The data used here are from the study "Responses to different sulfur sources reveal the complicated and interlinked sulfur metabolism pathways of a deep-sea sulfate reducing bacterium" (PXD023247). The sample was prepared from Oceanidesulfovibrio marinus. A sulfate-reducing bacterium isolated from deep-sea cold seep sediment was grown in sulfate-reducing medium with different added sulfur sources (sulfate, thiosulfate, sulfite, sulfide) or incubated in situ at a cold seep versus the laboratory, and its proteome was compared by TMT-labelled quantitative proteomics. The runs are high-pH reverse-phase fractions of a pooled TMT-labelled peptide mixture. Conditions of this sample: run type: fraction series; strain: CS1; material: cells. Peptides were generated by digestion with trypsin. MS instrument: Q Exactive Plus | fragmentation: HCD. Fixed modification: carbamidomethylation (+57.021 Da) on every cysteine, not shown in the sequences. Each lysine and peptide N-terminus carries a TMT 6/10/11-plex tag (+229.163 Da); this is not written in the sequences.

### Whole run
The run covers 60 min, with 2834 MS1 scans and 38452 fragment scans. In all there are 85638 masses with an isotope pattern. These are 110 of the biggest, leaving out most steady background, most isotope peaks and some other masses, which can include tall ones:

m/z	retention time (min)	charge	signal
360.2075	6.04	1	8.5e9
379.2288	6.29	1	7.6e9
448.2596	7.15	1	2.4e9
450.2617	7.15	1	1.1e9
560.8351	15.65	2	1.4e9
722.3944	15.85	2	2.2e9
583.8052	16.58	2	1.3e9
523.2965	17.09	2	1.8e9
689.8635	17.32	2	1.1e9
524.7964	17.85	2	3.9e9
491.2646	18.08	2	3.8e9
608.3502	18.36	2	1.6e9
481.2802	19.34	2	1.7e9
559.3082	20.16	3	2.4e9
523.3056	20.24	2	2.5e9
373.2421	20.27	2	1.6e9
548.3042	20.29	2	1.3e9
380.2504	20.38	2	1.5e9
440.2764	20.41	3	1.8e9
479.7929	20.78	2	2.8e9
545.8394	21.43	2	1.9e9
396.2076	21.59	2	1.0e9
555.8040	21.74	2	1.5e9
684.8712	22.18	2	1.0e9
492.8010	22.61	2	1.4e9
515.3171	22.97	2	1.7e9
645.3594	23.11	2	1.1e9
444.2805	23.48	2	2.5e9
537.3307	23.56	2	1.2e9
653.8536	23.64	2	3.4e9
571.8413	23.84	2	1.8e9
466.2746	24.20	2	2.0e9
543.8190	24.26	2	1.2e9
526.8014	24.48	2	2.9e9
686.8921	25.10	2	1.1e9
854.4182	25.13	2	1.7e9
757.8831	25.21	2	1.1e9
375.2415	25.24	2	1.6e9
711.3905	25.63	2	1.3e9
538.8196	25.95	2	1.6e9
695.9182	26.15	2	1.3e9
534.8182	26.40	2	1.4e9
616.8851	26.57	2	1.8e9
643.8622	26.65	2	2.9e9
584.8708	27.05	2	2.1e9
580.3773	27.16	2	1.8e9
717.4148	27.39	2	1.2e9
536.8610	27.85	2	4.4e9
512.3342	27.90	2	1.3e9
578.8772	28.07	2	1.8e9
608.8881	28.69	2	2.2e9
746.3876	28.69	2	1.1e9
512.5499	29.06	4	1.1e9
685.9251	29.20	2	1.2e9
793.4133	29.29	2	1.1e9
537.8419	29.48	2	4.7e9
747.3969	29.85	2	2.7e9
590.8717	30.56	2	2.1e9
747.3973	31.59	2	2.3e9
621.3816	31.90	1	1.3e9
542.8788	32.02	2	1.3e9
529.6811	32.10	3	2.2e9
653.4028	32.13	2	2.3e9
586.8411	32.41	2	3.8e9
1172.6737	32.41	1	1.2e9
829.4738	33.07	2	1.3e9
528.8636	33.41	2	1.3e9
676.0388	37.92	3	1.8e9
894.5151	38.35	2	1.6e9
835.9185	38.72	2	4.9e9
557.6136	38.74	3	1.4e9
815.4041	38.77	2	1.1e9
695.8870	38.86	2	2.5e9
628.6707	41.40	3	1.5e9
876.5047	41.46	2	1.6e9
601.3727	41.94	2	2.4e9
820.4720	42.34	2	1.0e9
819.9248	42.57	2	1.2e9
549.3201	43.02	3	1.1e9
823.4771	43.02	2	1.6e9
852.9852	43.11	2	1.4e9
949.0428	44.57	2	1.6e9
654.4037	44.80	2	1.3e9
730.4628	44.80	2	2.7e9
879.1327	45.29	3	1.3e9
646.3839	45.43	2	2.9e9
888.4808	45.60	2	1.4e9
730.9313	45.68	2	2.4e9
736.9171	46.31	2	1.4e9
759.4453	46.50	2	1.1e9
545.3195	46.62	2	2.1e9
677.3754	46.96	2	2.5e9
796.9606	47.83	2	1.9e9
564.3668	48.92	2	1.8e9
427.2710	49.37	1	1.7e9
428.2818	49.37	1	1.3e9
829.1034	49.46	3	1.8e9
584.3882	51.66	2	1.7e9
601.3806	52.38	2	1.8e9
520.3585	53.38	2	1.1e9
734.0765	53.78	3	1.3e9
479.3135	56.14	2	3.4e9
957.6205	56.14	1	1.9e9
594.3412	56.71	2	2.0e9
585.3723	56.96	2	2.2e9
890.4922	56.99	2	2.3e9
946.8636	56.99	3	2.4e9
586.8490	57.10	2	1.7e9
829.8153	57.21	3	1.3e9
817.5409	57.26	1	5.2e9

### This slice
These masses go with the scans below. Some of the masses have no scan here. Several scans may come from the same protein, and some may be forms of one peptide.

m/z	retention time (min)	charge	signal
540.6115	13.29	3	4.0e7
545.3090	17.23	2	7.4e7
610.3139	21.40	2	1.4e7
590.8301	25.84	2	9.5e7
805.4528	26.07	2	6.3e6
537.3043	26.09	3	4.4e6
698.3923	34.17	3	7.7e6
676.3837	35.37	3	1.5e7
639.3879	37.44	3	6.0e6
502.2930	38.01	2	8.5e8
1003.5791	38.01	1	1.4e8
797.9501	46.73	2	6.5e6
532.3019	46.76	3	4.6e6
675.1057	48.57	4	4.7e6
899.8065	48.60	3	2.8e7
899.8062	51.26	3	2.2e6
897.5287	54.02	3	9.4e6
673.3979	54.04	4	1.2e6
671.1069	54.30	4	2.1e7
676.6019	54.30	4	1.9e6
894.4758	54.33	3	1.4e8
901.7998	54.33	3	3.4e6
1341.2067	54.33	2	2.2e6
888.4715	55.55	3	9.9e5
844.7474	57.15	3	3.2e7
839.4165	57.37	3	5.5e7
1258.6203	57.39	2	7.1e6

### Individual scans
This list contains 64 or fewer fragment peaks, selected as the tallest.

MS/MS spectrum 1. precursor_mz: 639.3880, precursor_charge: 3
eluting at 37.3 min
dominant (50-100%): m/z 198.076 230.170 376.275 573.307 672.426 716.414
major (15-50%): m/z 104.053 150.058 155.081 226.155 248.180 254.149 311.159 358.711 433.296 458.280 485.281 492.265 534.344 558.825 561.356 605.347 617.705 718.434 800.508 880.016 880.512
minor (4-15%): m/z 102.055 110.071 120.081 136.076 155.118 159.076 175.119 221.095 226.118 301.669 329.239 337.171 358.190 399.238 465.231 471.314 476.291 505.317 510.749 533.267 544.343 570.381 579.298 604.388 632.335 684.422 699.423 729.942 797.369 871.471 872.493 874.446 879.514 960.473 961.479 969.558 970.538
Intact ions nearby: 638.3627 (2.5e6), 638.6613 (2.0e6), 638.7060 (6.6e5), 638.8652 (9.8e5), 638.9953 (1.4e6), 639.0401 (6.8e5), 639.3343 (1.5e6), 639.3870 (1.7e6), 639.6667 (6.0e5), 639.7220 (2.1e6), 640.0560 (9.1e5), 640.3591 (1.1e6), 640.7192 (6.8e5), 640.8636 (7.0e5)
Fragment assignments: 376.275: y1; 505.317: y2; 604.388: y3; 800.508: y5; 672.426: y7^2+; 729.942: y8^2+; 329.239: b1; 458.280: b2; 573.307: b3; 558.825: b5^2+; 570.381: y6-H2O^2+; 102.055: immonium E; 230.170: whole tag
Proposed peptide: VEDWKPVVEK 99%
Protein: Tripartite tricarboxylate transporter substrate binding protein (DQK91_02530, A0A6P1ZLY3)

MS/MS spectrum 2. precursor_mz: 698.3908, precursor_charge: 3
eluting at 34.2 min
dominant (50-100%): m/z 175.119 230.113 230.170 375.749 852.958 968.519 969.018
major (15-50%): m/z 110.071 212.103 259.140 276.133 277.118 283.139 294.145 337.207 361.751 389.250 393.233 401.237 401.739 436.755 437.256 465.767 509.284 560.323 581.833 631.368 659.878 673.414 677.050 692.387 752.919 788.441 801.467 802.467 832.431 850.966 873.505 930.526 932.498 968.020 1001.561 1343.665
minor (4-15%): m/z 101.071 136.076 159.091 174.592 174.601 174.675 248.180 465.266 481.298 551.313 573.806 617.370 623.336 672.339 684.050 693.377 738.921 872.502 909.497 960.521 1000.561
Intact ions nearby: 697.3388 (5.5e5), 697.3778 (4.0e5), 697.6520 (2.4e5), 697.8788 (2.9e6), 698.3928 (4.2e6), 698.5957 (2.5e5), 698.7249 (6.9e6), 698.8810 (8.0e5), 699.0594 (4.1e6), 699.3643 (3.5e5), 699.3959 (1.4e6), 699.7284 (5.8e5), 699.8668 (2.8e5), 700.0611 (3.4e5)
Fragment assignments: 175.119: y1; 389.250: y3; 832.431: y7; 1343.665: y14; 672.339: y14^2+; 850.966: y15^2+; 393.233: b1; 375.749: b2^2+; 481.298: b5^2+; 581.833: b8^2+; 631.368: b9^2+; 659.878: b10^2+; 752.919: b11^2+; 788.441: b12^2+; 852.958: b13^2+; 909.497: b14^2+; 259.140: y2-NH3; 692.387: precursor-H2O^3+; 212.103: int PGG; 136.076: immonium Y; 159.091: immonium W; 230.170: whole tag
Proposed peptide: YKPGGGGSVGWAELTR 99%
Protein: Tripartite tricarboxylate transporter substrate binding protein (DQK91_02530, A0A6P1ZLY3)

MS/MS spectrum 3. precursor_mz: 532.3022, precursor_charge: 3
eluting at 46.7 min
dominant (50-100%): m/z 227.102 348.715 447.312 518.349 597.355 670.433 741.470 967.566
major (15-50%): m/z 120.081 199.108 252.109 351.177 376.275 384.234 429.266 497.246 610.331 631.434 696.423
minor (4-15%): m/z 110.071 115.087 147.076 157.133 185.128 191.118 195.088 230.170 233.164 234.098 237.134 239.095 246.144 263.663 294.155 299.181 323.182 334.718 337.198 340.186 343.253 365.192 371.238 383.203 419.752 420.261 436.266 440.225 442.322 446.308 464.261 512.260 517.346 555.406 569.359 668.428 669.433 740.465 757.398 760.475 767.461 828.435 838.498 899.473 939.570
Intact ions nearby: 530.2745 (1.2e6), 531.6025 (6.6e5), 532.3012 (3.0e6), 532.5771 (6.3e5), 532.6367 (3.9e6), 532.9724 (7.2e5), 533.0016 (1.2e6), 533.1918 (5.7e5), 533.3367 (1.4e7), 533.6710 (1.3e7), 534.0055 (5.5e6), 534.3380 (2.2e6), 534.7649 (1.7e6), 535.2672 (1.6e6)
Fragment assignments: 147.076: y1; 246.144: y2; 383.203: y3; 440.225: y4; 497.246: y5; 610.331: y6; 757.398: y7; 828.435: y8; 899.473: y9; 429.266: b3; 597.355: b5; 696.423: b6; 767.461: b7; 838.498: b8; 365.192: y3-H2O; 569.359: a5; 668.428: a6; 252.109: int GGH; 294.155: int GHV; 351.177: int GGHV; 110.071: immonium H; 120.081: immonium F; 230.170: whole tag
Proposed peptide: GAAPAVAAFLGGHVQ 99%
Protein: Tripartite tricarboxylate transporter substrate binding protein (DQK91_02530, A0A6P1ZLY3)

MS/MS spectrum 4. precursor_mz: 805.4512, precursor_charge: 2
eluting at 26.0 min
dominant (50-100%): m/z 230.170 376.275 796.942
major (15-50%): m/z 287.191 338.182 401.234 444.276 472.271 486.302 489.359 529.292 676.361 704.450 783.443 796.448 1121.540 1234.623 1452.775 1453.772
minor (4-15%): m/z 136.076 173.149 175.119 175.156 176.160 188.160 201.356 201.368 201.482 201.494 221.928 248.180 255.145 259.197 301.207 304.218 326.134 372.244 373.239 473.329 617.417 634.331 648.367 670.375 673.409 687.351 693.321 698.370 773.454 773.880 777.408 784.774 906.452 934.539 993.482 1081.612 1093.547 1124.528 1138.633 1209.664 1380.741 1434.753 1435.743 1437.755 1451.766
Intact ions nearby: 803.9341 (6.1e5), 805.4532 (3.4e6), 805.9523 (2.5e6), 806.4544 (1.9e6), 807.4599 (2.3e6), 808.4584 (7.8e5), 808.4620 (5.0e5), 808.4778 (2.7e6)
Fragment assignments: 376.275: y1; 489.359: y2; 617.417: y3; 704.450: y4; 934.539: y6; 1081.612: y7; 1138.633: y8; 1209.664: y9; 287.191: b1; 401.234: b2; 472.271: b3; 529.292: b4; 676.361: b5; 906.452: b7; 993.482: b8; 1121.540: b9; 1234.623: b10; 259.197: a1; 373.239: a2; 444.276: a3; 648.367: a5; 1093.547: a9; 796.448: precursor-H2O^2+; 796.942: precursor-NH3^2+; 230.170: whole tag
Proposed peptide: GNAGFETSQIK 98%
Protein: Tripartite tricarboxylate transporter substrate binding protein (DQK91_02530, A0A6P1ZLY3)

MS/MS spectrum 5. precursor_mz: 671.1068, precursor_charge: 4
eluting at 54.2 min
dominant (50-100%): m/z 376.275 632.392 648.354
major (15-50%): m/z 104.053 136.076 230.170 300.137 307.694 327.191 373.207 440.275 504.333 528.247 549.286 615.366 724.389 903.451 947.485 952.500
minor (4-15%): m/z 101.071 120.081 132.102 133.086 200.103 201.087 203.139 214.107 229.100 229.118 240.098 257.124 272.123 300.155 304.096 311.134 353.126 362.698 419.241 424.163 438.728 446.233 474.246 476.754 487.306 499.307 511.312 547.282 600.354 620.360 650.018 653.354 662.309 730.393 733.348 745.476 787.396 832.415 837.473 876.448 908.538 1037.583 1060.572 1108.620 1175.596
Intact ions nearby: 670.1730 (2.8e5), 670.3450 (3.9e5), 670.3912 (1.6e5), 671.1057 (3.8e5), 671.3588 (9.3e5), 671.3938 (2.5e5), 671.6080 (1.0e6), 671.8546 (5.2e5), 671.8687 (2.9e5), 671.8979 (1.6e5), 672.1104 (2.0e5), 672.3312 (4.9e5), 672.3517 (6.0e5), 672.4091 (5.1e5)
Fragment assignments: 376.275: y1; 504.333: y2; 632.392: y3; 745.476: y4; 908.538: y5; 1037.583: y6; 1108.620: y7; 549.286: b3; 648.354: b4; 876.448: b6; 947.485: b7; 1060.572: b8; 1175.596: b9; 487.306: y2-NH3; 615.366: y3-NH3; 620.360: a4; 200.103: int AQ; 201.087: int AE; 229.100: int PM; 229.118: int LD; 257.124: int QQ; 272.123: int AAE; 300.137: int PMA; 300.155: int ALD; 528.247: int PMALD; 101.071: immonium Q; 104.053: immonium M; 120.081: immonium F; 136.076: immonium Y; 230.170: whole tag
Proposed peptide: DGFVPMALDAQQAAEYIQQK 99%
Protein: Tripartite tricarboxylate transporter substrate binding protein (DQK91_02530, A0A6P1ZLY3)

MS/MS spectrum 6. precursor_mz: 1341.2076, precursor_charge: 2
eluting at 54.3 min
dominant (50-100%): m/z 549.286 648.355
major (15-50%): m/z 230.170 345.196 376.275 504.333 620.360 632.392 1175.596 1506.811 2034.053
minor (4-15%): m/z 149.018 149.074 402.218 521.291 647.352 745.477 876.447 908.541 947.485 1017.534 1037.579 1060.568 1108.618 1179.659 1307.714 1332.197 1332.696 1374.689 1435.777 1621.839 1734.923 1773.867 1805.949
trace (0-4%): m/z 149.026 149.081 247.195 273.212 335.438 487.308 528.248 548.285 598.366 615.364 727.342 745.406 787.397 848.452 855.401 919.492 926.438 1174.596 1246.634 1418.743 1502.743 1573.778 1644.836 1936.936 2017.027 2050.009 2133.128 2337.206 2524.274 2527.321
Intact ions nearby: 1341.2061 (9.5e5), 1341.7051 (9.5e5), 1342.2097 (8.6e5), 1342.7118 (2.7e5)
The same neutral mass as scan 5, in a different charge state and at about the same time. Shared peaks include scan 5's b9, y1, y2, y3, y4, y5, y6 and y7.
Fragment assignments: 376.275: y1; 504.333: y2; 632.392: y3; 745.477: y4; 908.541: y5; 1037.579: y6; 1108.618: y7; 1179.659: y8; 1307.714: y9; 1435.777: y10; 1506.811: y11; 1621.839: y12; 1734.923: y13; 1805.949: y14; 2034.053: y16; 1017.534: y16^2+; 2133.128: y17; 2337.206: y19; 345.196: b1; 402.218: b2; 549.286: b3; 648.355: b4; 745.406: b5; 876.447: b6; 947.485: b7; 1060.568: b8; 1175.596: b9; 1246.634: b10; 1374.689: b11; 1502.743: b12; 1573.778: b13; 1644.836: b14; 1773.867: b15; 1936.936: b16; 2050.009: b17; 487.308: y2-NH3; 615.364: y3-NH3; 1418.743: y10-NH3; 2017.027: y16-NH3; 521.291: a3; 620.360: a4; 848.452: a6; 919.492: a7; 1332.197: precursor-H2O^2+; 1332.696: precursor-NH3^2+; 528.248: int PMALD; 230.170: whole tag
Proposed peptide: DGFVPMALDAQQAAEYIQQK 99%
Protein: Tripartite tricarboxylate transporter substrate binding protein (DQK91_02530, A0A6P1ZLY3)

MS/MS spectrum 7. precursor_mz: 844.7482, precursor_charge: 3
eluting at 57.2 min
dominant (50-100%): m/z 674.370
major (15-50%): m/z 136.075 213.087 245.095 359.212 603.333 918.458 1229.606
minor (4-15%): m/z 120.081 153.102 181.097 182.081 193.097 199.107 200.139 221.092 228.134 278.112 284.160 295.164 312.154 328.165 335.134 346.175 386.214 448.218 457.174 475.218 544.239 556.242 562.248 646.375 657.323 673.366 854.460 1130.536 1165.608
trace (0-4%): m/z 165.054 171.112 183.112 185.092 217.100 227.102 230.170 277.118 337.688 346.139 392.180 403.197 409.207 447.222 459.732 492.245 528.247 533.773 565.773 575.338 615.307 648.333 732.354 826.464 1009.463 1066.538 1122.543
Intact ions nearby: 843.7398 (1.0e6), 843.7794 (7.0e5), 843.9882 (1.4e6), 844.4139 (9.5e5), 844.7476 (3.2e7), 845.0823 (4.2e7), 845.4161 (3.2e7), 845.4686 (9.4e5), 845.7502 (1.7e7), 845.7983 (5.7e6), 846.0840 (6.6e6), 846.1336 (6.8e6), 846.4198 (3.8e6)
Fragment assignments: 182.081: y1; 295.164: y2; 409.207: y3; 359.212: b1; 603.333: b3; 674.370: b4; 918.458: b6; 1130.536: b8; 1229.606: b9; 392.180: y3-NH3; 854.460: b6-CH4SO; 1066.538: b8-CH4SO; 1165.608: b9-CH4SO; 575.338: a3; 646.375: a4; 171.112: int LG; 181.097: int PT-H2O; 185.092: int PD-CO; 193.097: int GY-CO; 199.107: int PT; 200.139: int NL-CO; 213.087: int PD; 217.100: int PM(ox)-CO; 221.092: int GY; 228.134: int NL; 245.095: int PM(ox); 277.118: int FE; 278.112: int YN; 312.154: int PDV; 328.165: int PTF-H2O; 335.134: int GYN; 346.175: int PTF; 448.218: int LGYN; 457.174: int PM(ox)PD; 475.218: int PTFE; 556.242: int PM(ox)PDV; 562.248: int PTFES; 657.323: int PDVPTF; 120.081: immonium F; 136.075: immonium Y; 230.170: whole tag
Proposed peptide: EPFAPM(ox)PDVPTFESLGYNLY 90%
Protein: Tripartite tricarboxylate transporter substrate binding protein (DQK91_02530, A0A6P1ZLY3)

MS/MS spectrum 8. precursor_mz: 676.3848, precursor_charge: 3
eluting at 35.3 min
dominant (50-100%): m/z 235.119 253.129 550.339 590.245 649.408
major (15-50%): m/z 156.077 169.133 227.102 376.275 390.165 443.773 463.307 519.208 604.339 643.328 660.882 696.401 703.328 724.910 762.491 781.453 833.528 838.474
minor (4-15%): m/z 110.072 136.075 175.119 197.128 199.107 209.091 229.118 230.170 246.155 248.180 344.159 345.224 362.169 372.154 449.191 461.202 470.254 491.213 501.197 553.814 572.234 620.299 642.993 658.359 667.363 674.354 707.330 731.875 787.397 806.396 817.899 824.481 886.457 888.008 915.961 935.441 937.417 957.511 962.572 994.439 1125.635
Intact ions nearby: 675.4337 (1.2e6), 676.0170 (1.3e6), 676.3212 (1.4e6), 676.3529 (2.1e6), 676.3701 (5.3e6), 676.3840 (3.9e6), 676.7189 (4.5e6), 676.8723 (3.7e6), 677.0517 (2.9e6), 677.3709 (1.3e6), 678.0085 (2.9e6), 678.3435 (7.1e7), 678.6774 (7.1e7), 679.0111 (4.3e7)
Fragment assignments: 156.077: y1; 253.129: y2; 443.773: b4^2+; 553.814: b6^2+; 604.339: b7^2+; 660.882: b8^2+; 696.401: b9^2+; 724.910: b10^2+; 781.453: b11^2+; 838.474: b12^2+; 888.008: b13^2+; 235.119: y2-H2O; 620.299: y12-NH3^2+; 110.072: immonium H; 136.075: immonium Y; 230.170: whole tag
Proposed peptide: SKPDGYTIAGINVPH 99%
Protein: Tripartite tricarboxylate transporter substrate binding protein (DQK91_02530, A0A6P1ZLY3)

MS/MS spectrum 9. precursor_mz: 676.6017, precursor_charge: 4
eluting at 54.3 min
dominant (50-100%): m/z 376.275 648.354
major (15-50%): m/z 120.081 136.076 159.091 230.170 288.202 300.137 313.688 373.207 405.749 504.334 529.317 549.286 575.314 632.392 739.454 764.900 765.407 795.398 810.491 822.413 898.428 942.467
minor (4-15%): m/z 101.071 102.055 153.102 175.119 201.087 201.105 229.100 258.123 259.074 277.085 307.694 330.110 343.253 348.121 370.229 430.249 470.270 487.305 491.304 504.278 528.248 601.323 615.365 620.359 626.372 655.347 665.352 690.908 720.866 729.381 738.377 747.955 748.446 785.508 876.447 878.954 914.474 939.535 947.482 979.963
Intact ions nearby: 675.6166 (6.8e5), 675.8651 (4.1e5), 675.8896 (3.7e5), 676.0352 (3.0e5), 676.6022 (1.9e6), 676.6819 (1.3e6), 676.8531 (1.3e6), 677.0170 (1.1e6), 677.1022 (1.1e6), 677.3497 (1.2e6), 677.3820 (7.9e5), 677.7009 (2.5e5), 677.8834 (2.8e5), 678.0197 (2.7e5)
Relative to scan 6, this peptide measures about 21.98 Da heavier. Shared peaks include scan 6's b3, b4, b6, b7, y1, y2 and y3.
Fragment assignments: 376.275: y1; 504.334: y2; 632.392: y3; 601.323: y8^2+; 665.352: y9^2+; 729.381: y10^2+; 764.900: y11^2+; 822.413: y12^2+; 878.954: y13^2+; 914.474: y14^2+; 549.286: b3; 648.354: b4; 876.447: b6; 947.482: b7; 487.305: y2-NH3; 615.365: y3-NH3; 720.866: y10-NH3^2+; 620.359: a4; 201.105: int PM-CO; 229.100: int PM; 300.137: int PMA; 528.248: int PMALD; 101.071: immonium Q; 120.081: immonium F; 136.076: immonium Y; 230.170: whole tag; 765.407: y11^2+ isotope
Proposed peptide: DGFVPMALDAQQAAEYIQQK + a sodium ion in place of a proton (+21.982 Da) (site open) 90%
Protein: Tripartite tricarboxylate transporter substrate binding protein (DQK91_02530, A0A6P1ZLY3)

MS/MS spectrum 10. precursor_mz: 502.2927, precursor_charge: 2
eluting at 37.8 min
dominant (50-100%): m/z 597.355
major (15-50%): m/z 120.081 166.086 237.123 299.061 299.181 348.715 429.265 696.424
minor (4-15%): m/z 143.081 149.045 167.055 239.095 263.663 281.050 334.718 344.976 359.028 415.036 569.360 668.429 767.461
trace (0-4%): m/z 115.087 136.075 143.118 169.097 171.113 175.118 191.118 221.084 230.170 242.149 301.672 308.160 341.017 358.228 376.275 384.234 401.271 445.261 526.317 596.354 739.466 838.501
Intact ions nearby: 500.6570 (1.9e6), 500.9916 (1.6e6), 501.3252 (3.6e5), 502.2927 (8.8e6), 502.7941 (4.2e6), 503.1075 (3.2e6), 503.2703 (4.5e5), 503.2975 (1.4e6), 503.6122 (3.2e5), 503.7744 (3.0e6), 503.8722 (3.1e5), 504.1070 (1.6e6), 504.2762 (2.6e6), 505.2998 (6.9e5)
Against scan 3, this peptide measures about 591.31 Da lighter. Shared peaks include scan 3's b3, b5, b6, b7 and b8. Moved by the same mass: scan 3's y7 to 166.086 (y1 here), y8 to 237.123 (y2 here), y9 to 308.160 (y3 here).
Fragment assignments: 166.086: y1; 237.123: y2; 308.160: y3; 358.228: b2; 429.265: b3; 526.317: b4; 597.355: b5; 696.424: b6; 767.461: b7; 838.501: b8; 401.271: a3; 569.360: a5; 668.429: a6; 739.466: a7; 115.087: int AA-CO; 143.081: int AA; 143.118: int AV-CO; 169.097: int AP; 171.113: int AV; 242.149: int AVA; 120.081: immonium F; 230.170: whole tag
Proposed peptide: GAAPAVAAF 99%
Protein: Tripartite tricarboxylate transporter substrate binding protein (DQK91_02530, A0A6P1ZLY3)

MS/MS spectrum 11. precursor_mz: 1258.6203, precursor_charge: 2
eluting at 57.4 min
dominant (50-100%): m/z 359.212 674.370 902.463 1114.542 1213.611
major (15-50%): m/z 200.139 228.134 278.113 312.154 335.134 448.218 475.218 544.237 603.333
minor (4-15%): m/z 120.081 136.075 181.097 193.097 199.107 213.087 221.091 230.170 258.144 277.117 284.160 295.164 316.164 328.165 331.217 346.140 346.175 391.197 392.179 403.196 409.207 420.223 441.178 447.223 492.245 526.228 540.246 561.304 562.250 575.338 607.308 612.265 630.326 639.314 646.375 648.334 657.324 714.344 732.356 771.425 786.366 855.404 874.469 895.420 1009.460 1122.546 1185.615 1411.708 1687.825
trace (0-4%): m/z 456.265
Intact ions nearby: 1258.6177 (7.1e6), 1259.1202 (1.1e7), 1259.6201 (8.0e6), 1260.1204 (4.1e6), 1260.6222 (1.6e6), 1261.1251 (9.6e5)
Compared with scan 7, this peptide measures about 16.00 Da lighter. The peaks in common include that scan's b1, b3, b4, y2 and y3. Moved by the same mass: that scan's b6 to 902.463, b8 to 1114.542, b9 to 1213.611.
Fragment assignments: 295.164: y2; 409.207: y3; 359.212: b1; 456.265: b2; 603.333: b3; 674.370: b4; 771.425: b5; 902.463: b6; 1114.542: b8; 1213.611: b9; 1411.708: b11; 1687.825: b13; 391.197: y3-H2O; 392.179: y3-NH3; 612.265: y5-NH3; 331.217: a1; 575.338: a3; 646.375: a4; 874.469: a6; 1185.615: a9; 181.097: int PT-H2O; 193.097: int GY-CO; 199.107: int PT; 200.139: int NL-CO; 213.087: int PD; 221.091: int GY; 228.134: int NL; 258.144: int SLG; 277.117: int FE; 278.113: int YN; 312.154: int PDV; 316.164: int PFA; 328.165: int PTF-H2O; 335.134: int GYN; 346.175: int PTF; 441.178: int PMPD; 448.218: int LGYN; 475.218: int PTFE; 540.246: int PMPDV; 562.250: int PTFES; 657.324: int PDVPTF; 120.081: immonium F; 136.075: immonium Y; 230.170: whole tag
Proposed peptide: EPFAPMPDVPTFESLGYNLY 99%
Protein: Tripartite tricarboxylate transporter substrate binding protein (DQK91_02530, A0A6P1ZLY3)

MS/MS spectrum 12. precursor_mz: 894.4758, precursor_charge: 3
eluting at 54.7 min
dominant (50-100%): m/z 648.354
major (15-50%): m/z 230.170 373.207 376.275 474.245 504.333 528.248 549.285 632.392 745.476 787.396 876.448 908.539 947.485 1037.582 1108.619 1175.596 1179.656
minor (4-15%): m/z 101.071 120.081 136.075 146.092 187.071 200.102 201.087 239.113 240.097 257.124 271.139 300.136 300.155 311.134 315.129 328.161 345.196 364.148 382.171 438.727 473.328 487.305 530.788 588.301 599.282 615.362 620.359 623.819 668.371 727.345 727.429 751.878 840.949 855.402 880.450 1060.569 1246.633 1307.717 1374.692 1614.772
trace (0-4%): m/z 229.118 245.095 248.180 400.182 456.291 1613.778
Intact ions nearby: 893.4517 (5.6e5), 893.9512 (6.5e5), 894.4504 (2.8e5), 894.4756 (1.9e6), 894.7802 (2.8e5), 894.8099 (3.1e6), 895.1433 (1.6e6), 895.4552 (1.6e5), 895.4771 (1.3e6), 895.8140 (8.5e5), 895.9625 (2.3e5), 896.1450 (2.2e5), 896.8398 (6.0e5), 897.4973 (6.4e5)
Same neutral mass as scan 6, at another charge and at about the same time. Shared peaks include that scan's y2, y3, y4, y5, y6, y7, y8 and y9.
Fragment assignments: 376.275: y1; 504.333: y2; 632.392: y3; 745.476: y4; 908.539: y5; 1037.582: y6; 1108.619: y7; 1179.656: y8; 1307.717: y9; 345.196: b1; 549.285: b3; 648.354: b4; 876.448: b6; 947.485: b7; 1060.569: b8; 1175.596: b9; 1246.633: b10; 1374.692: b11; 487.305: y2-NH3; 615.362: y3-NH3; 620.359: a4; 187.071: int DA; 200.102: int AQ; 201.087: int AE; 229.118: int LD; 257.124: int QQ; 271.139: int QAA; 300.136: int PMA; 300.155: int ALD; 315.129: int DAQ; 328.161: int AQQ; 364.148: int AEY; 400.182: int QAAE; 528.248: int PMALD; 599.282: int PMALDA; 101.071: immonium Q; 120.081: immonium F; 136.075: immonium Y; 230.170: whole tag
Proposed peptide: DGFVPMALDAQQAAEYIQQK 99%
Protein: Tripartite tricarboxylate transporter substrate binding protein (DQK91_02530, A0A6P1ZLY3)
Likely co-fragmented peptide: LTPWPM(ox)LPENCFAPDPDLPAR (3+), giving 456.291: y4; 668.371: y6; 727.429: b4; 880.450: y8

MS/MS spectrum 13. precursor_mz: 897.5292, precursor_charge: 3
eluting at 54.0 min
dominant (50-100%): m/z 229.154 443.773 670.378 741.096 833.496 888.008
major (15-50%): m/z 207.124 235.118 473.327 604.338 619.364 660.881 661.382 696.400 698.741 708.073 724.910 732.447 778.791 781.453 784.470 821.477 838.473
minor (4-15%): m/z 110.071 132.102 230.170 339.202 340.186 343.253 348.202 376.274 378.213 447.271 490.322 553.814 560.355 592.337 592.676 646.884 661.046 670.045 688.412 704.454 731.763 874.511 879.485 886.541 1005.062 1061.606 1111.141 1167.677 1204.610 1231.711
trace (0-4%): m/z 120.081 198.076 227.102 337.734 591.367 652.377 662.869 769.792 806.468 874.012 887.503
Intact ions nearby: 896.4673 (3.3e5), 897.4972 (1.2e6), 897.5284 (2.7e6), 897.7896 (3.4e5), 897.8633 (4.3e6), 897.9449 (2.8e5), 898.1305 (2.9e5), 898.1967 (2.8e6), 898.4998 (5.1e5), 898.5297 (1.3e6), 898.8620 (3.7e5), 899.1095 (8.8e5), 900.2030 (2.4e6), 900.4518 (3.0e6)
Relative to scan 8, the neutral mass is about 663.43 Da heavier. Recurring here: scan 8's b6^2+, b7^2+, b8^2+, b9^2+, b10^2+, b11^2+, b12^2+ and b13^2+.
Fragment assignments: 132.102: y1; 229.154: y2; 874.511: y16^2+; 337.734: b2^2+; 886.541: b4; 443.773: b4^2+; 553.814: b6^2+; 604.338: b7^2+; 660.881: b8^2+; 696.400: b9^2+; 724.910: b10^2+; 781.453: b11^2+; 838.473: b12^2+; 888.008: b13^2+; 1005.062: b15^2+; 1061.606: b16^2+; 1111.141: b17^2+; 1167.677: b18^2+; 1231.711: b19^2+; 339.202: y3-H2O; 340.186: y3-NH3; 784.470: y15-NH3^2+; 348.202: int PHI; 447.271: int VPHI; 560.355: int PHIVL; 688.412: int PHIVLQ; 110.071: immonium H; 230.170: whole tag; 661.382: b8^2+ isotope
Proposed peptide: SKPDGYTIAGINVPHIVLQPL 99%
Protein: Tripartite tricarboxylate transporter substrate binding protein (DQK91_02530, A0A6P1ZLY3)

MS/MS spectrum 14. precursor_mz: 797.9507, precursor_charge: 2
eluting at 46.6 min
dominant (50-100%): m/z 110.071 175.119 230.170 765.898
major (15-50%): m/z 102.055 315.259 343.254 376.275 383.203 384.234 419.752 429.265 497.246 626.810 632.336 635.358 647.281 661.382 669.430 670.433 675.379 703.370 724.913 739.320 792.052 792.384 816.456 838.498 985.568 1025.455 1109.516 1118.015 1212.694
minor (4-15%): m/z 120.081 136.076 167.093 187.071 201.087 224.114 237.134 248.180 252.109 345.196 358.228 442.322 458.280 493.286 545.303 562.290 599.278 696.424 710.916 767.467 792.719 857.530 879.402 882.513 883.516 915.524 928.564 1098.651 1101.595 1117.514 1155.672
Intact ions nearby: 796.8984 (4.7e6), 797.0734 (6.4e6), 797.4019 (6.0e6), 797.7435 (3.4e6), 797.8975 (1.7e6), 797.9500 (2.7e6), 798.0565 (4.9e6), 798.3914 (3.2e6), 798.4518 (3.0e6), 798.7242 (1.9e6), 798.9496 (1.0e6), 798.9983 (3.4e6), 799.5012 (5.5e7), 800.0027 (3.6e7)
The same neutral mass as scan 3, at another charge and at about the same time. The peaks in common include scan 3's b3, b6, b7, b8, y3 and y5.
Fragment assignments: 383.203: y3; 497.246: y5; 358.228: b2; 429.265: b3; 696.424: b6; 767.467: b7; 838.498: b8; 985.568: b9; 1098.651: b10; 1155.672: b11; 1212.694: b12; 675.379: b13^2+; 724.913: b14^2+; 252.109: int GGH; 110.071: immonium H; 120.081: immonium F; 230.170: whole tag
Proposed peptide: GAAPAVAAFLGGHVQ 99%
Protein: Tripartite tricarboxylate transporter substrate binding protein (DQK91_02530, A0A6P1ZLY3)

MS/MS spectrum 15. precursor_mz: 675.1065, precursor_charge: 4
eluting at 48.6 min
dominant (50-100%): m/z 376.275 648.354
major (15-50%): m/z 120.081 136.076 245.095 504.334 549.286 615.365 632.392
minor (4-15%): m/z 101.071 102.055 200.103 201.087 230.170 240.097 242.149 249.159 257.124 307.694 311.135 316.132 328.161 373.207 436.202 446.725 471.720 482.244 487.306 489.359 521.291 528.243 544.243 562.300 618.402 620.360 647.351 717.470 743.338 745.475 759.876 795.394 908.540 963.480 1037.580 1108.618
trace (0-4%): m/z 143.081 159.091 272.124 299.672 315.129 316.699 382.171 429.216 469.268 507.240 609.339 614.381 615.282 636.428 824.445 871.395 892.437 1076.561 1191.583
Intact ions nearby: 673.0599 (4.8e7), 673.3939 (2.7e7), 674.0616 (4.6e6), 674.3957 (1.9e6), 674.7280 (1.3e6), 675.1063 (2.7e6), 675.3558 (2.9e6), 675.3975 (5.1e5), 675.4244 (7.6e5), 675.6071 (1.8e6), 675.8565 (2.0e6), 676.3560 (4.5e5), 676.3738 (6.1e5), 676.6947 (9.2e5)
Relative to scan 12, the neutral mass is about 15.99 Da heavier. The peaks in common include scan 12's b4, y1, y2, y3, y4, y5, y6 and y7. Moved by the same mass: scan 12's b6 to 892.437, b7 to 963.480, b8 to 1076.561, b9 to 1191.583.
Fragment assignments: 376.275: y1; 504.334: y2; 632.392: y3; 316.699: y3^2+; 745.475: y4; 908.540: y5; 1037.580: y6; 1108.618: y7; 549.286: b3; 648.354: b4; 892.437: b6; 963.480: b7; 1076.561: b8; 1191.583: b9; 487.306: y2-NH3; 614.381: y3-H2O; 615.365: y3-NH3; 521.291: a3; 620.360: a4; 143.081: int AA; 200.103: int AQ; 201.087: int AE; 242.149: int IQ; 245.095: int PM(ox); 257.124: int QQ; 272.124: int AAE; 315.129: int DAQ; 316.132: int PM(ox)A; 328.161: int AQQ; 429.216: int PM(ox)AL; 544.243: int PM(ox)ALD; 615.282: int PM(ox)ALDA; 101.071: immonium Q; 102.055: immonium E; 120.081: immonium F; 136.076: immonium Y; 230.170: whole tag
Proposed peptide: DGFVPM(ox)ALDAQQAAEYIQQK 99%
Protein: Tripartite tricarboxylate transporter substrate binding protein (DQK91_02530, A0A6P1ZLY3)

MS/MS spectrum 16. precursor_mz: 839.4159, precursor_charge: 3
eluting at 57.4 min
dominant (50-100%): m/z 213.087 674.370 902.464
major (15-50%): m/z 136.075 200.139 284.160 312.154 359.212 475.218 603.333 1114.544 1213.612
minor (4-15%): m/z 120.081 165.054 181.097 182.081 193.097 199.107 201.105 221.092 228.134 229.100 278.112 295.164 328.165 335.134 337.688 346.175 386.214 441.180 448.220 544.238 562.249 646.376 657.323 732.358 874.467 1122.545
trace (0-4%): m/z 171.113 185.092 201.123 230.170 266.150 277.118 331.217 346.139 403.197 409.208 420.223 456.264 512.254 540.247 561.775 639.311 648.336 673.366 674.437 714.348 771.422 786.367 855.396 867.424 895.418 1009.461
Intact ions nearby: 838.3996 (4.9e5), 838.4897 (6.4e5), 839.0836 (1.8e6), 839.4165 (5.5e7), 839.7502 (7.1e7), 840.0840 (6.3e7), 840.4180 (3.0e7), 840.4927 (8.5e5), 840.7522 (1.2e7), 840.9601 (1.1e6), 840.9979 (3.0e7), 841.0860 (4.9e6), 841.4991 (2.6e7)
The same neutral mass as scan 11, in a different charge state and at about the same time. Shared peaks include scan 11's b3, b4, b5, b6, b8, b9, y2 and y3.
Fragment assignments: 182.081: y1; 295.164: y2; 409.208: y3; 359.212: b1; 456.264: b2; 603.333: b3; 674.370: b4; 771.422: b5; 902.464: b6; 1114.544: b8; 1213.612: b9; 331.217: a1; 646.376: a4; 874.467: a6; 171.113: int LG; 181.097: int PT-H2O; 185.092: int PD-CO; 193.097: int GY-CO; 199.107: int PT; 200.139: int NL-CO; 201.105: int PM-CO; 201.123: int SL; 213.087: int PD; 221.092: int GY; 228.134: int NL; 229.100: int PM; 277.118: int FE; 278.112: int YN; 312.154: int PDV; 328.165: int PTF-H2O; 335.134: int GYN; 346.175: int PTF; 441.180: int PMPD; 448.220: int LGYN; 475.218: int PTFE; 540.247: int PMPDV; 562.249: int PTFES; 657.323: int PDVPTF; 120.081: immonium F; 136.075: immonium Y; 230.170: whole tag
Proposed peptide: EPFAPMPDVPTFESLGYNLY 99%
Protein: Tripartite tricarboxylate transporter substrate binding protein (DQK91_02530, A0A6P1ZLY3)

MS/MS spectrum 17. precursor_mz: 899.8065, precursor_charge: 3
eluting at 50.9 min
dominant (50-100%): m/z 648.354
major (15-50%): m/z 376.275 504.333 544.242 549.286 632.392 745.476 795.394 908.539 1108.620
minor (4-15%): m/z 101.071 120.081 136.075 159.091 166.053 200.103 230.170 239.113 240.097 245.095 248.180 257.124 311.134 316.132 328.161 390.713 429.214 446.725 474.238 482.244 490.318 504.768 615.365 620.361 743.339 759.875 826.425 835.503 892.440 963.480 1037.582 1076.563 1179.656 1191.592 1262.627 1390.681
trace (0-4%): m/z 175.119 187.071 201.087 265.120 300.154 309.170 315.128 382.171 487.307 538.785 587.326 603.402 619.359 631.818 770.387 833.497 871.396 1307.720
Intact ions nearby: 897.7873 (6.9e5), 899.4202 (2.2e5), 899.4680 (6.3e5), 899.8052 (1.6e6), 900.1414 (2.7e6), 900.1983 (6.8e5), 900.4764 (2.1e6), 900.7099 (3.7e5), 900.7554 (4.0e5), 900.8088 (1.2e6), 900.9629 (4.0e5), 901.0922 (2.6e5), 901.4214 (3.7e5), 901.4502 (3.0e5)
The same neutral mass as scan 15, at another charge, but 2 min later. Recurring here: that scan's b9, y1, y2, y3, y4, y5, y6 and y7.
Fragment assignments: 376.275: y1; 504.333: y2; 632.392: y3; 745.476: y4; 908.539: y5; 1037.582: y6; 1108.620: y7; 1179.656: y8; 1307.720: y9; 549.286: b3; 648.354: b4; 892.440: b6; 963.480: b7; 1076.563: b8; 1191.592: b9; 1262.627: b10; 1390.681: b11; 487.307: y2-NH3; 615.365: y3-NH3; 620.361: a4; 187.071: int DA; 200.103: int AQ; 201.087: int AE; 245.095: int PM(ox); 257.124: int QQ; 300.154: int ALD; 315.128: int DAQ; 316.132: int PM(ox)A; 328.161: int AQQ; 429.214: int PM(ox)AL; 544.242: int PM(ox)ALD; 101.071: immonium Q; 120.081: immonium F; 136.075: immonium Y; 230.170: whole tag
Proposed peptide: DGFVPM(ox)ALDAQQAAEYIQQK 99%
Protein: Tripartite tricarboxylate transporter substrate binding protein (DQK91_02530, A0A6P1ZLY3)

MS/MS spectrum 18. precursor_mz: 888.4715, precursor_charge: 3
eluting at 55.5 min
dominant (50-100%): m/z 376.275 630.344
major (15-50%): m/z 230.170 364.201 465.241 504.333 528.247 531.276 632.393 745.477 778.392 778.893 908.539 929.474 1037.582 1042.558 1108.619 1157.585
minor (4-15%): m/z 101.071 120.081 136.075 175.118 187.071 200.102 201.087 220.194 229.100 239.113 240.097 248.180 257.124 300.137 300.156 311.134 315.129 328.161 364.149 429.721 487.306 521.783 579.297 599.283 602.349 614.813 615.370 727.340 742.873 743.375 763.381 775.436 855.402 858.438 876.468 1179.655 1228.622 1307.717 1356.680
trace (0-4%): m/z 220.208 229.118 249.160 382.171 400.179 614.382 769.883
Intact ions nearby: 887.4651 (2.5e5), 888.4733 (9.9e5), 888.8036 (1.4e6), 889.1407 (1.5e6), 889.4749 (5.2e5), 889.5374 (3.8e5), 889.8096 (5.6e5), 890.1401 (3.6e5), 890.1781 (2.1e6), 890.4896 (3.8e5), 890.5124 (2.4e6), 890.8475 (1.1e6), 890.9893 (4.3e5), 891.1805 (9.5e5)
Compared with scan 5, the neutral mass is about 18.01 Da lighter. Recurring here: that scan's y1, y2, y3, y4, y5, y6 and y7. Moved by the same mass: scan 5's b3 to 531.276, b4 to 630.344, b6 to 858.438, b7 to 929.474, b8 to 1042.558.
Fragment assignments: 376.275: y1; 504.333: y2; 632.393: y3; 745.477: y4; 908.539: y5; 1037.582: y6; 1108.619: y7; 1179.655: y8; 1307.717: y9; 531.276: b3; 630.344: b4; 858.438: b6; 929.474: b7; 1042.558: b8; 1157.585: b9; 1228.622: b10; 1356.680: b11; 487.306: y2-NH3; 614.382: y3-H2O; 615.370: y3-NH3; 602.349: a4; 187.071: int DA; 200.102: int AQ; 201.087: int AE; 229.100: int PM; 229.118: int LD; 257.124: int QQ; 300.137: int PMA; 300.156: int ALD; 315.129: int DAQ; 328.161: int AQQ; 364.149: int AEY; 400.179: int QAAE; 528.247: int PMALD; 599.283: int PMALDA; 101.071: immonium Q; 120.081: immonium F; 136.075: immonium Y; 230.170: whole tag
Proposed peptide: D(-h2o)GFVPMALDAQQAAEYIQQK 85%
Protein: Tripartite tricarboxylate transporter substrate binding protein (DQK91_02530, A0A6P1ZLY3)

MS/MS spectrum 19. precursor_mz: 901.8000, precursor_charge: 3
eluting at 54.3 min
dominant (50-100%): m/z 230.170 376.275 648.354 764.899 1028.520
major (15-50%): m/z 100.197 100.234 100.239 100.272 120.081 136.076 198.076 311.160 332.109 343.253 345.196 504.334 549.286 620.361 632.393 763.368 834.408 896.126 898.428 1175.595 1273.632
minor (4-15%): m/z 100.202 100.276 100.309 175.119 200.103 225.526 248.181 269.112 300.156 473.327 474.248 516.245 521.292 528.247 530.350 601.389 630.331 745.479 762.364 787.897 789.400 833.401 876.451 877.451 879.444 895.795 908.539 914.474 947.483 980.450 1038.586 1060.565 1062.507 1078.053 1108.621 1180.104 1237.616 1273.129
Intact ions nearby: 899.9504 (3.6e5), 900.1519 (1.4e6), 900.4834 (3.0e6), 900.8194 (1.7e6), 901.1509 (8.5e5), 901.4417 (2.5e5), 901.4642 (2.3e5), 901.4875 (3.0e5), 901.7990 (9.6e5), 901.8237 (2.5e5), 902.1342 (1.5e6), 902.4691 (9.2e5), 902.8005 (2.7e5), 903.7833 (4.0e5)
The same neutral mass as scan 9, in a different charge state and at about the same time. The peaks in common include that scan's b4, b6, b7, y1, y2, y3, y11^2+ and y14^2+.
Fragment assignments: 376.275: y1; 504.334: y2; 632.393: y3; 745.479: y4; 908.539: y5; 764.899: y11^2+; 914.474: y14^2+; 1028.520: y16^2+; 1078.053: y17^2+; 1180.104: y19^2+; 345.196: b1; 549.286: b3; 648.354: b4; 876.451: b6; 947.483: b7; 1060.565: b8; 1175.595: b9; 521.292: a3; 620.361: a4; 895.795: precursor-H2O^3+; 896.126: precursor-NH3^3+; 200.103: int AQ; 300.156: int ALD; 528.247: int PMALD; 120.081: immonium F; 136.076: immonium Y; 230.170: whole tag; 877.451: b6 isotope
Proposed peptide: DGFVPMALDAQQAAEYIQQK, carrying a sodium ion in place of a proton (+21.982 Da) at an undetermined site 90%
Protein: Tripartite tricarboxylate transporter substrate binding protein (DQK91_02530, A0A6P1ZLY3)

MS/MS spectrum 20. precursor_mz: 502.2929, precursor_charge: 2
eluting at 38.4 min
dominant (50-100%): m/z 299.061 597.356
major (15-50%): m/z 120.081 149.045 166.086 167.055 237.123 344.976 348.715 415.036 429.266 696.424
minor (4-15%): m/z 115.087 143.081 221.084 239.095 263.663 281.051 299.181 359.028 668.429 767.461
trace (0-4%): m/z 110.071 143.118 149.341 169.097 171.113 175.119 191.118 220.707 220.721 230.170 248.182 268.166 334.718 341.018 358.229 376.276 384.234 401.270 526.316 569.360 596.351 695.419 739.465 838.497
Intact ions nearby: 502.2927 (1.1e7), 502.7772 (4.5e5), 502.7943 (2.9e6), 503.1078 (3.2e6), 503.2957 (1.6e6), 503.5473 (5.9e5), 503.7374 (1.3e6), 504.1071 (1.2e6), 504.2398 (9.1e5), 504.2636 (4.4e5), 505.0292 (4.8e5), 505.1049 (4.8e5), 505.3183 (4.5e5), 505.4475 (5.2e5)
The same precursor as scan 10. Recurring here: that scan's b3, b4, b5, b6, b7, b8, y1 and y2.
Fragment assignments: 166.086: y1; 237.123: y2; 358.229: b2; 429.266: b3; 526.316: b4; 597.356: b5; 696.424: b6; 767.461: b7; 838.497: b8; 401.270: a3; 569.360: a5; 668.429: a6; 739.465: a7; 115.087: int AA-CO; 143.081: int AA; 143.118: int AV-CO; 169.097: int AP; 171.113: int AV; 268.166: int PAV; 120.081: immonium F; 230.170: whole tag
Proposed peptide: GAAPAVAAF 99%
Protein: Tripartite tricarboxylate transporter substrate binding protein (DQK91_02530, A0A6P1ZLY3)

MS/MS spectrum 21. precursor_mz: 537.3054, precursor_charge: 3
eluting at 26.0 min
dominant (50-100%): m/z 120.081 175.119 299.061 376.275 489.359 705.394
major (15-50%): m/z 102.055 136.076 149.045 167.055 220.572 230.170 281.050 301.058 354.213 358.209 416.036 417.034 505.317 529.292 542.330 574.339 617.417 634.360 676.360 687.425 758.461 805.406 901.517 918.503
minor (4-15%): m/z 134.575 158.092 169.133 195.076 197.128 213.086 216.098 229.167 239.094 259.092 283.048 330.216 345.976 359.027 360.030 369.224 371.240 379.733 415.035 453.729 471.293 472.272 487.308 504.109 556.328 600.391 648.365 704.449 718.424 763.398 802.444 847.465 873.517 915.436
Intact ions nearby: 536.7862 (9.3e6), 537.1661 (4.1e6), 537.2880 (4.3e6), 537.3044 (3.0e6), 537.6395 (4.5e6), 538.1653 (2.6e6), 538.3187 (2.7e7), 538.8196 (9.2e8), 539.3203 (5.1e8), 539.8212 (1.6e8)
Same neutral mass as scan 4, in a different charge state and at about the same time. Recurring here: that scan's b3, b4, b5, y1, y2, y3 and y4.
Fragment assignments: 376.275: y1; 489.359: y2; 617.417: y3; 704.449: y4; 472.272: b3; 529.292: b4; 676.360: b5; 805.406: b6; 600.391: y3-NH3; 687.425: y4-NH3; 648.365: a5; 102.055: immonium E; 120.081: immonium F; 230.170: whole tag
Proposed peptide: GNAGFETSQIK 99%
Protein: Tripartite tricarboxylate transporter substrate binding protein (DQK91_02530, A0A6P1ZLY3)

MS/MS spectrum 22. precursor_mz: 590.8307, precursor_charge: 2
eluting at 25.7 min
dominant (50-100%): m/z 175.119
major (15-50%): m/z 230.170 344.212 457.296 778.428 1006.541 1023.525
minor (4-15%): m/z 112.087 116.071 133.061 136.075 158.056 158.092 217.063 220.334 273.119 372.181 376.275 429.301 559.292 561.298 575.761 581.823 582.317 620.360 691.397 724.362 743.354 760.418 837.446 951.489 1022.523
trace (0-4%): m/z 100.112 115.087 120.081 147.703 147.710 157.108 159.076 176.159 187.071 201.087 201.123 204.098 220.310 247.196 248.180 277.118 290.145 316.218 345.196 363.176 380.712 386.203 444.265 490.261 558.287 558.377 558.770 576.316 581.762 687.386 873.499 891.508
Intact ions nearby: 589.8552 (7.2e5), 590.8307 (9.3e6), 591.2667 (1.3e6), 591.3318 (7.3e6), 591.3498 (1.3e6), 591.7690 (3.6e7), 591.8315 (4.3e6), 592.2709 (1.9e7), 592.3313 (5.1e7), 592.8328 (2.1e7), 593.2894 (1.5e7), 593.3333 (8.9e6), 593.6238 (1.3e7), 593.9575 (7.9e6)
Fragment assignments: 175.119: y1; 290.145: y2; 490.261: y4; 561.298: y5; 724.362: y6; 837.446: y7; 344.212: b1; 457.296: b2; 620.360: b3; 691.397: b4; 778.428: b5; 891.508: b6; 1006.541: b7; 157.108: y1-H2O; 158.092: y1-NH3; 273.119: y2-NH3; 386.203: y3-NH3; 760.418: b5-H2O; 873.499: b6-H2O; 316.218: a1; 429.301: a2; 581.823: precursor-H2O^2+; 582.317: precursor-NH3^2+; 159.076: int AS; 201.123: int SI; 112.087: immonium R-NH3; 136.075: immonium Y; 230.170: whole tag
Proposed peptide: NLYASIDR 99%
Protein: Tripartite tricarboxylate transporter substrate binding protein (DQK91_02530, A0A6P1ZLY3)

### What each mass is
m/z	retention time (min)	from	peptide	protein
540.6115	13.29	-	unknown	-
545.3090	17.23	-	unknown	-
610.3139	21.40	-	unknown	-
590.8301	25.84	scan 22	NLYASIDR	Tripartite tricarboxylate transporter substrate binding protein (A0A6P1ZLY3)
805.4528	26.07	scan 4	GNAGFETSQIK	Tripartite tricarboxylate transporter substrate binding protein (A0A6P1ZLY3)
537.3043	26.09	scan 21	GNAGFETSQIK	Tripartite tricarboxylate transporter substrate binding protein (A0A6P1ZLY3)
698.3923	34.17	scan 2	YKPGGGGSVGWAELTR	Tripartite tricarboxylate transporter substrate binding protein (A0A6P1ZLY3)
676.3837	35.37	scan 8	SKPDGYTIAGINVPH	Tripartite tricarboxylate transporter substrate binding protein (A0A6P1ZLY3)
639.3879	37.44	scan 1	VEDWKPVVEK	Tripartite tricarboxylate transporter substrate binding protein (A0A6P1ZLY3)
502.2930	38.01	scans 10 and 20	GAAPAVAAF	Tripartite tricarboxylate transporter substrate binding protein (A0A6P1ZLY3)
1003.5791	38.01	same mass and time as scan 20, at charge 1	GAAPAVAAF	Tripartite tricarboxylate transporter substrate binding protein (A0A6P1ZLY3)
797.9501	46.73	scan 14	GAAPAVAAFLGGHVQ	Tripartite tricarboxylate transporter substrate binding protein (A0A6P1ZLY3)
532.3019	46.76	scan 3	GAAPAVAAFLGGHVQ	Tripartite tricarboxylate transporter substrate binding protein (A0A6P1ZLY3)
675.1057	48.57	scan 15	DGFVPM(ox)ALDAQQAAEYIQQK	Tripartite tricarboxylate transporter substrate binding protein (A0A6P1ZLY3)
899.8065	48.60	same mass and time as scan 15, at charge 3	DGFVPM(ox)ALDAQQAAEYIQQK	Tripartite tricarboxylate transporter substrate binding protein (A0A6P1ZLY3)
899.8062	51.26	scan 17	DGFVPM(ox)ALDAQQAAEYIQQK	Tripartite tricarboxylate transporter substrate binding protein (A0A6P1ZLY3)
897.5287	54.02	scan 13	SKPDGYTIAGINVPHIVLQPL	Tripartite tricarboxylate transporter substrate binding protein (A0A6P1ZLY3)
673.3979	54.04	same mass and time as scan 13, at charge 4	SKPDGYTIAGINVPHIVLQPL	Tripartite tricarboxylate transporter substrate binding protein (A0A6P1ZLY3)
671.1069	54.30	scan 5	DGFVPMALDAQQAAEYIQQK	Tripartite tricarboxylate transporter substrate binding protein (A0A6P1ZLY3)
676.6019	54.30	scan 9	DGFVPMALDAQQAAEYIQQK with a sodium ion in place of a proton (+21.982 Da); the site is not settled	Tripartite tricarboxylate transporter substrate binding protein (A0A6P1ZLY3)
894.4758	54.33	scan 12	DGFVPMALDAQQAAEYIQQK	Tripartite tricarboxylate transporter substrate binding protein (A0A6P1ZLY3)
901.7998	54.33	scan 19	DGFVPMALDAQQAAEYIQQK, carrying a sodium ion in place of a proton (+21.982 Da) at an undetermined site	Tripartite tricarboxylate transporter substrate binding protein (A0A6P1ZLY3)
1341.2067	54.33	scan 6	DGFVPMALDAQQAAEYIQQK	Tripartite tricarboxylate transporter substrate binding protein (A0A6P1ZLY3)
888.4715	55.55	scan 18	D(-h2o)GFVPMALDAQQAAEYIQQK	Tripartite tricarboxylate transporter substrate binding protein (A0A6P1ZLY3)
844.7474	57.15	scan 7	EPFAPM(ox)PDVPTFESLGYNLY	Tripartite tricarboxylate transporter substrate binding protein (A0A6P1ZLY3)
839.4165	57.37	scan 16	EPFAPMPDVPTFESLGYNLY	Tripartite tricarboxylate transporter substrate binding protein (A0A6P1ZLY3)
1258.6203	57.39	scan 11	EPFAPMPDVPTFESLGYNLY	Tripartite tricarboxylate transporter substrate binding protein (A0A6P1ZLY3)

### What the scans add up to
- Scans 1, 2, 3, 4, 5, 6, 7, 8, 9, 10, 11, 12, 13, 14, 15, 16, 17, 18, 19, 20, 21 and 22: 10 peptides of Tripartite tricarboxylate transporter substrate binding protein (DQK91_02530, A0A6P1ZLY3). These scans cover residues 66-102, 105-115, 185-199, 224-248 and 284-313 of its 316 residues.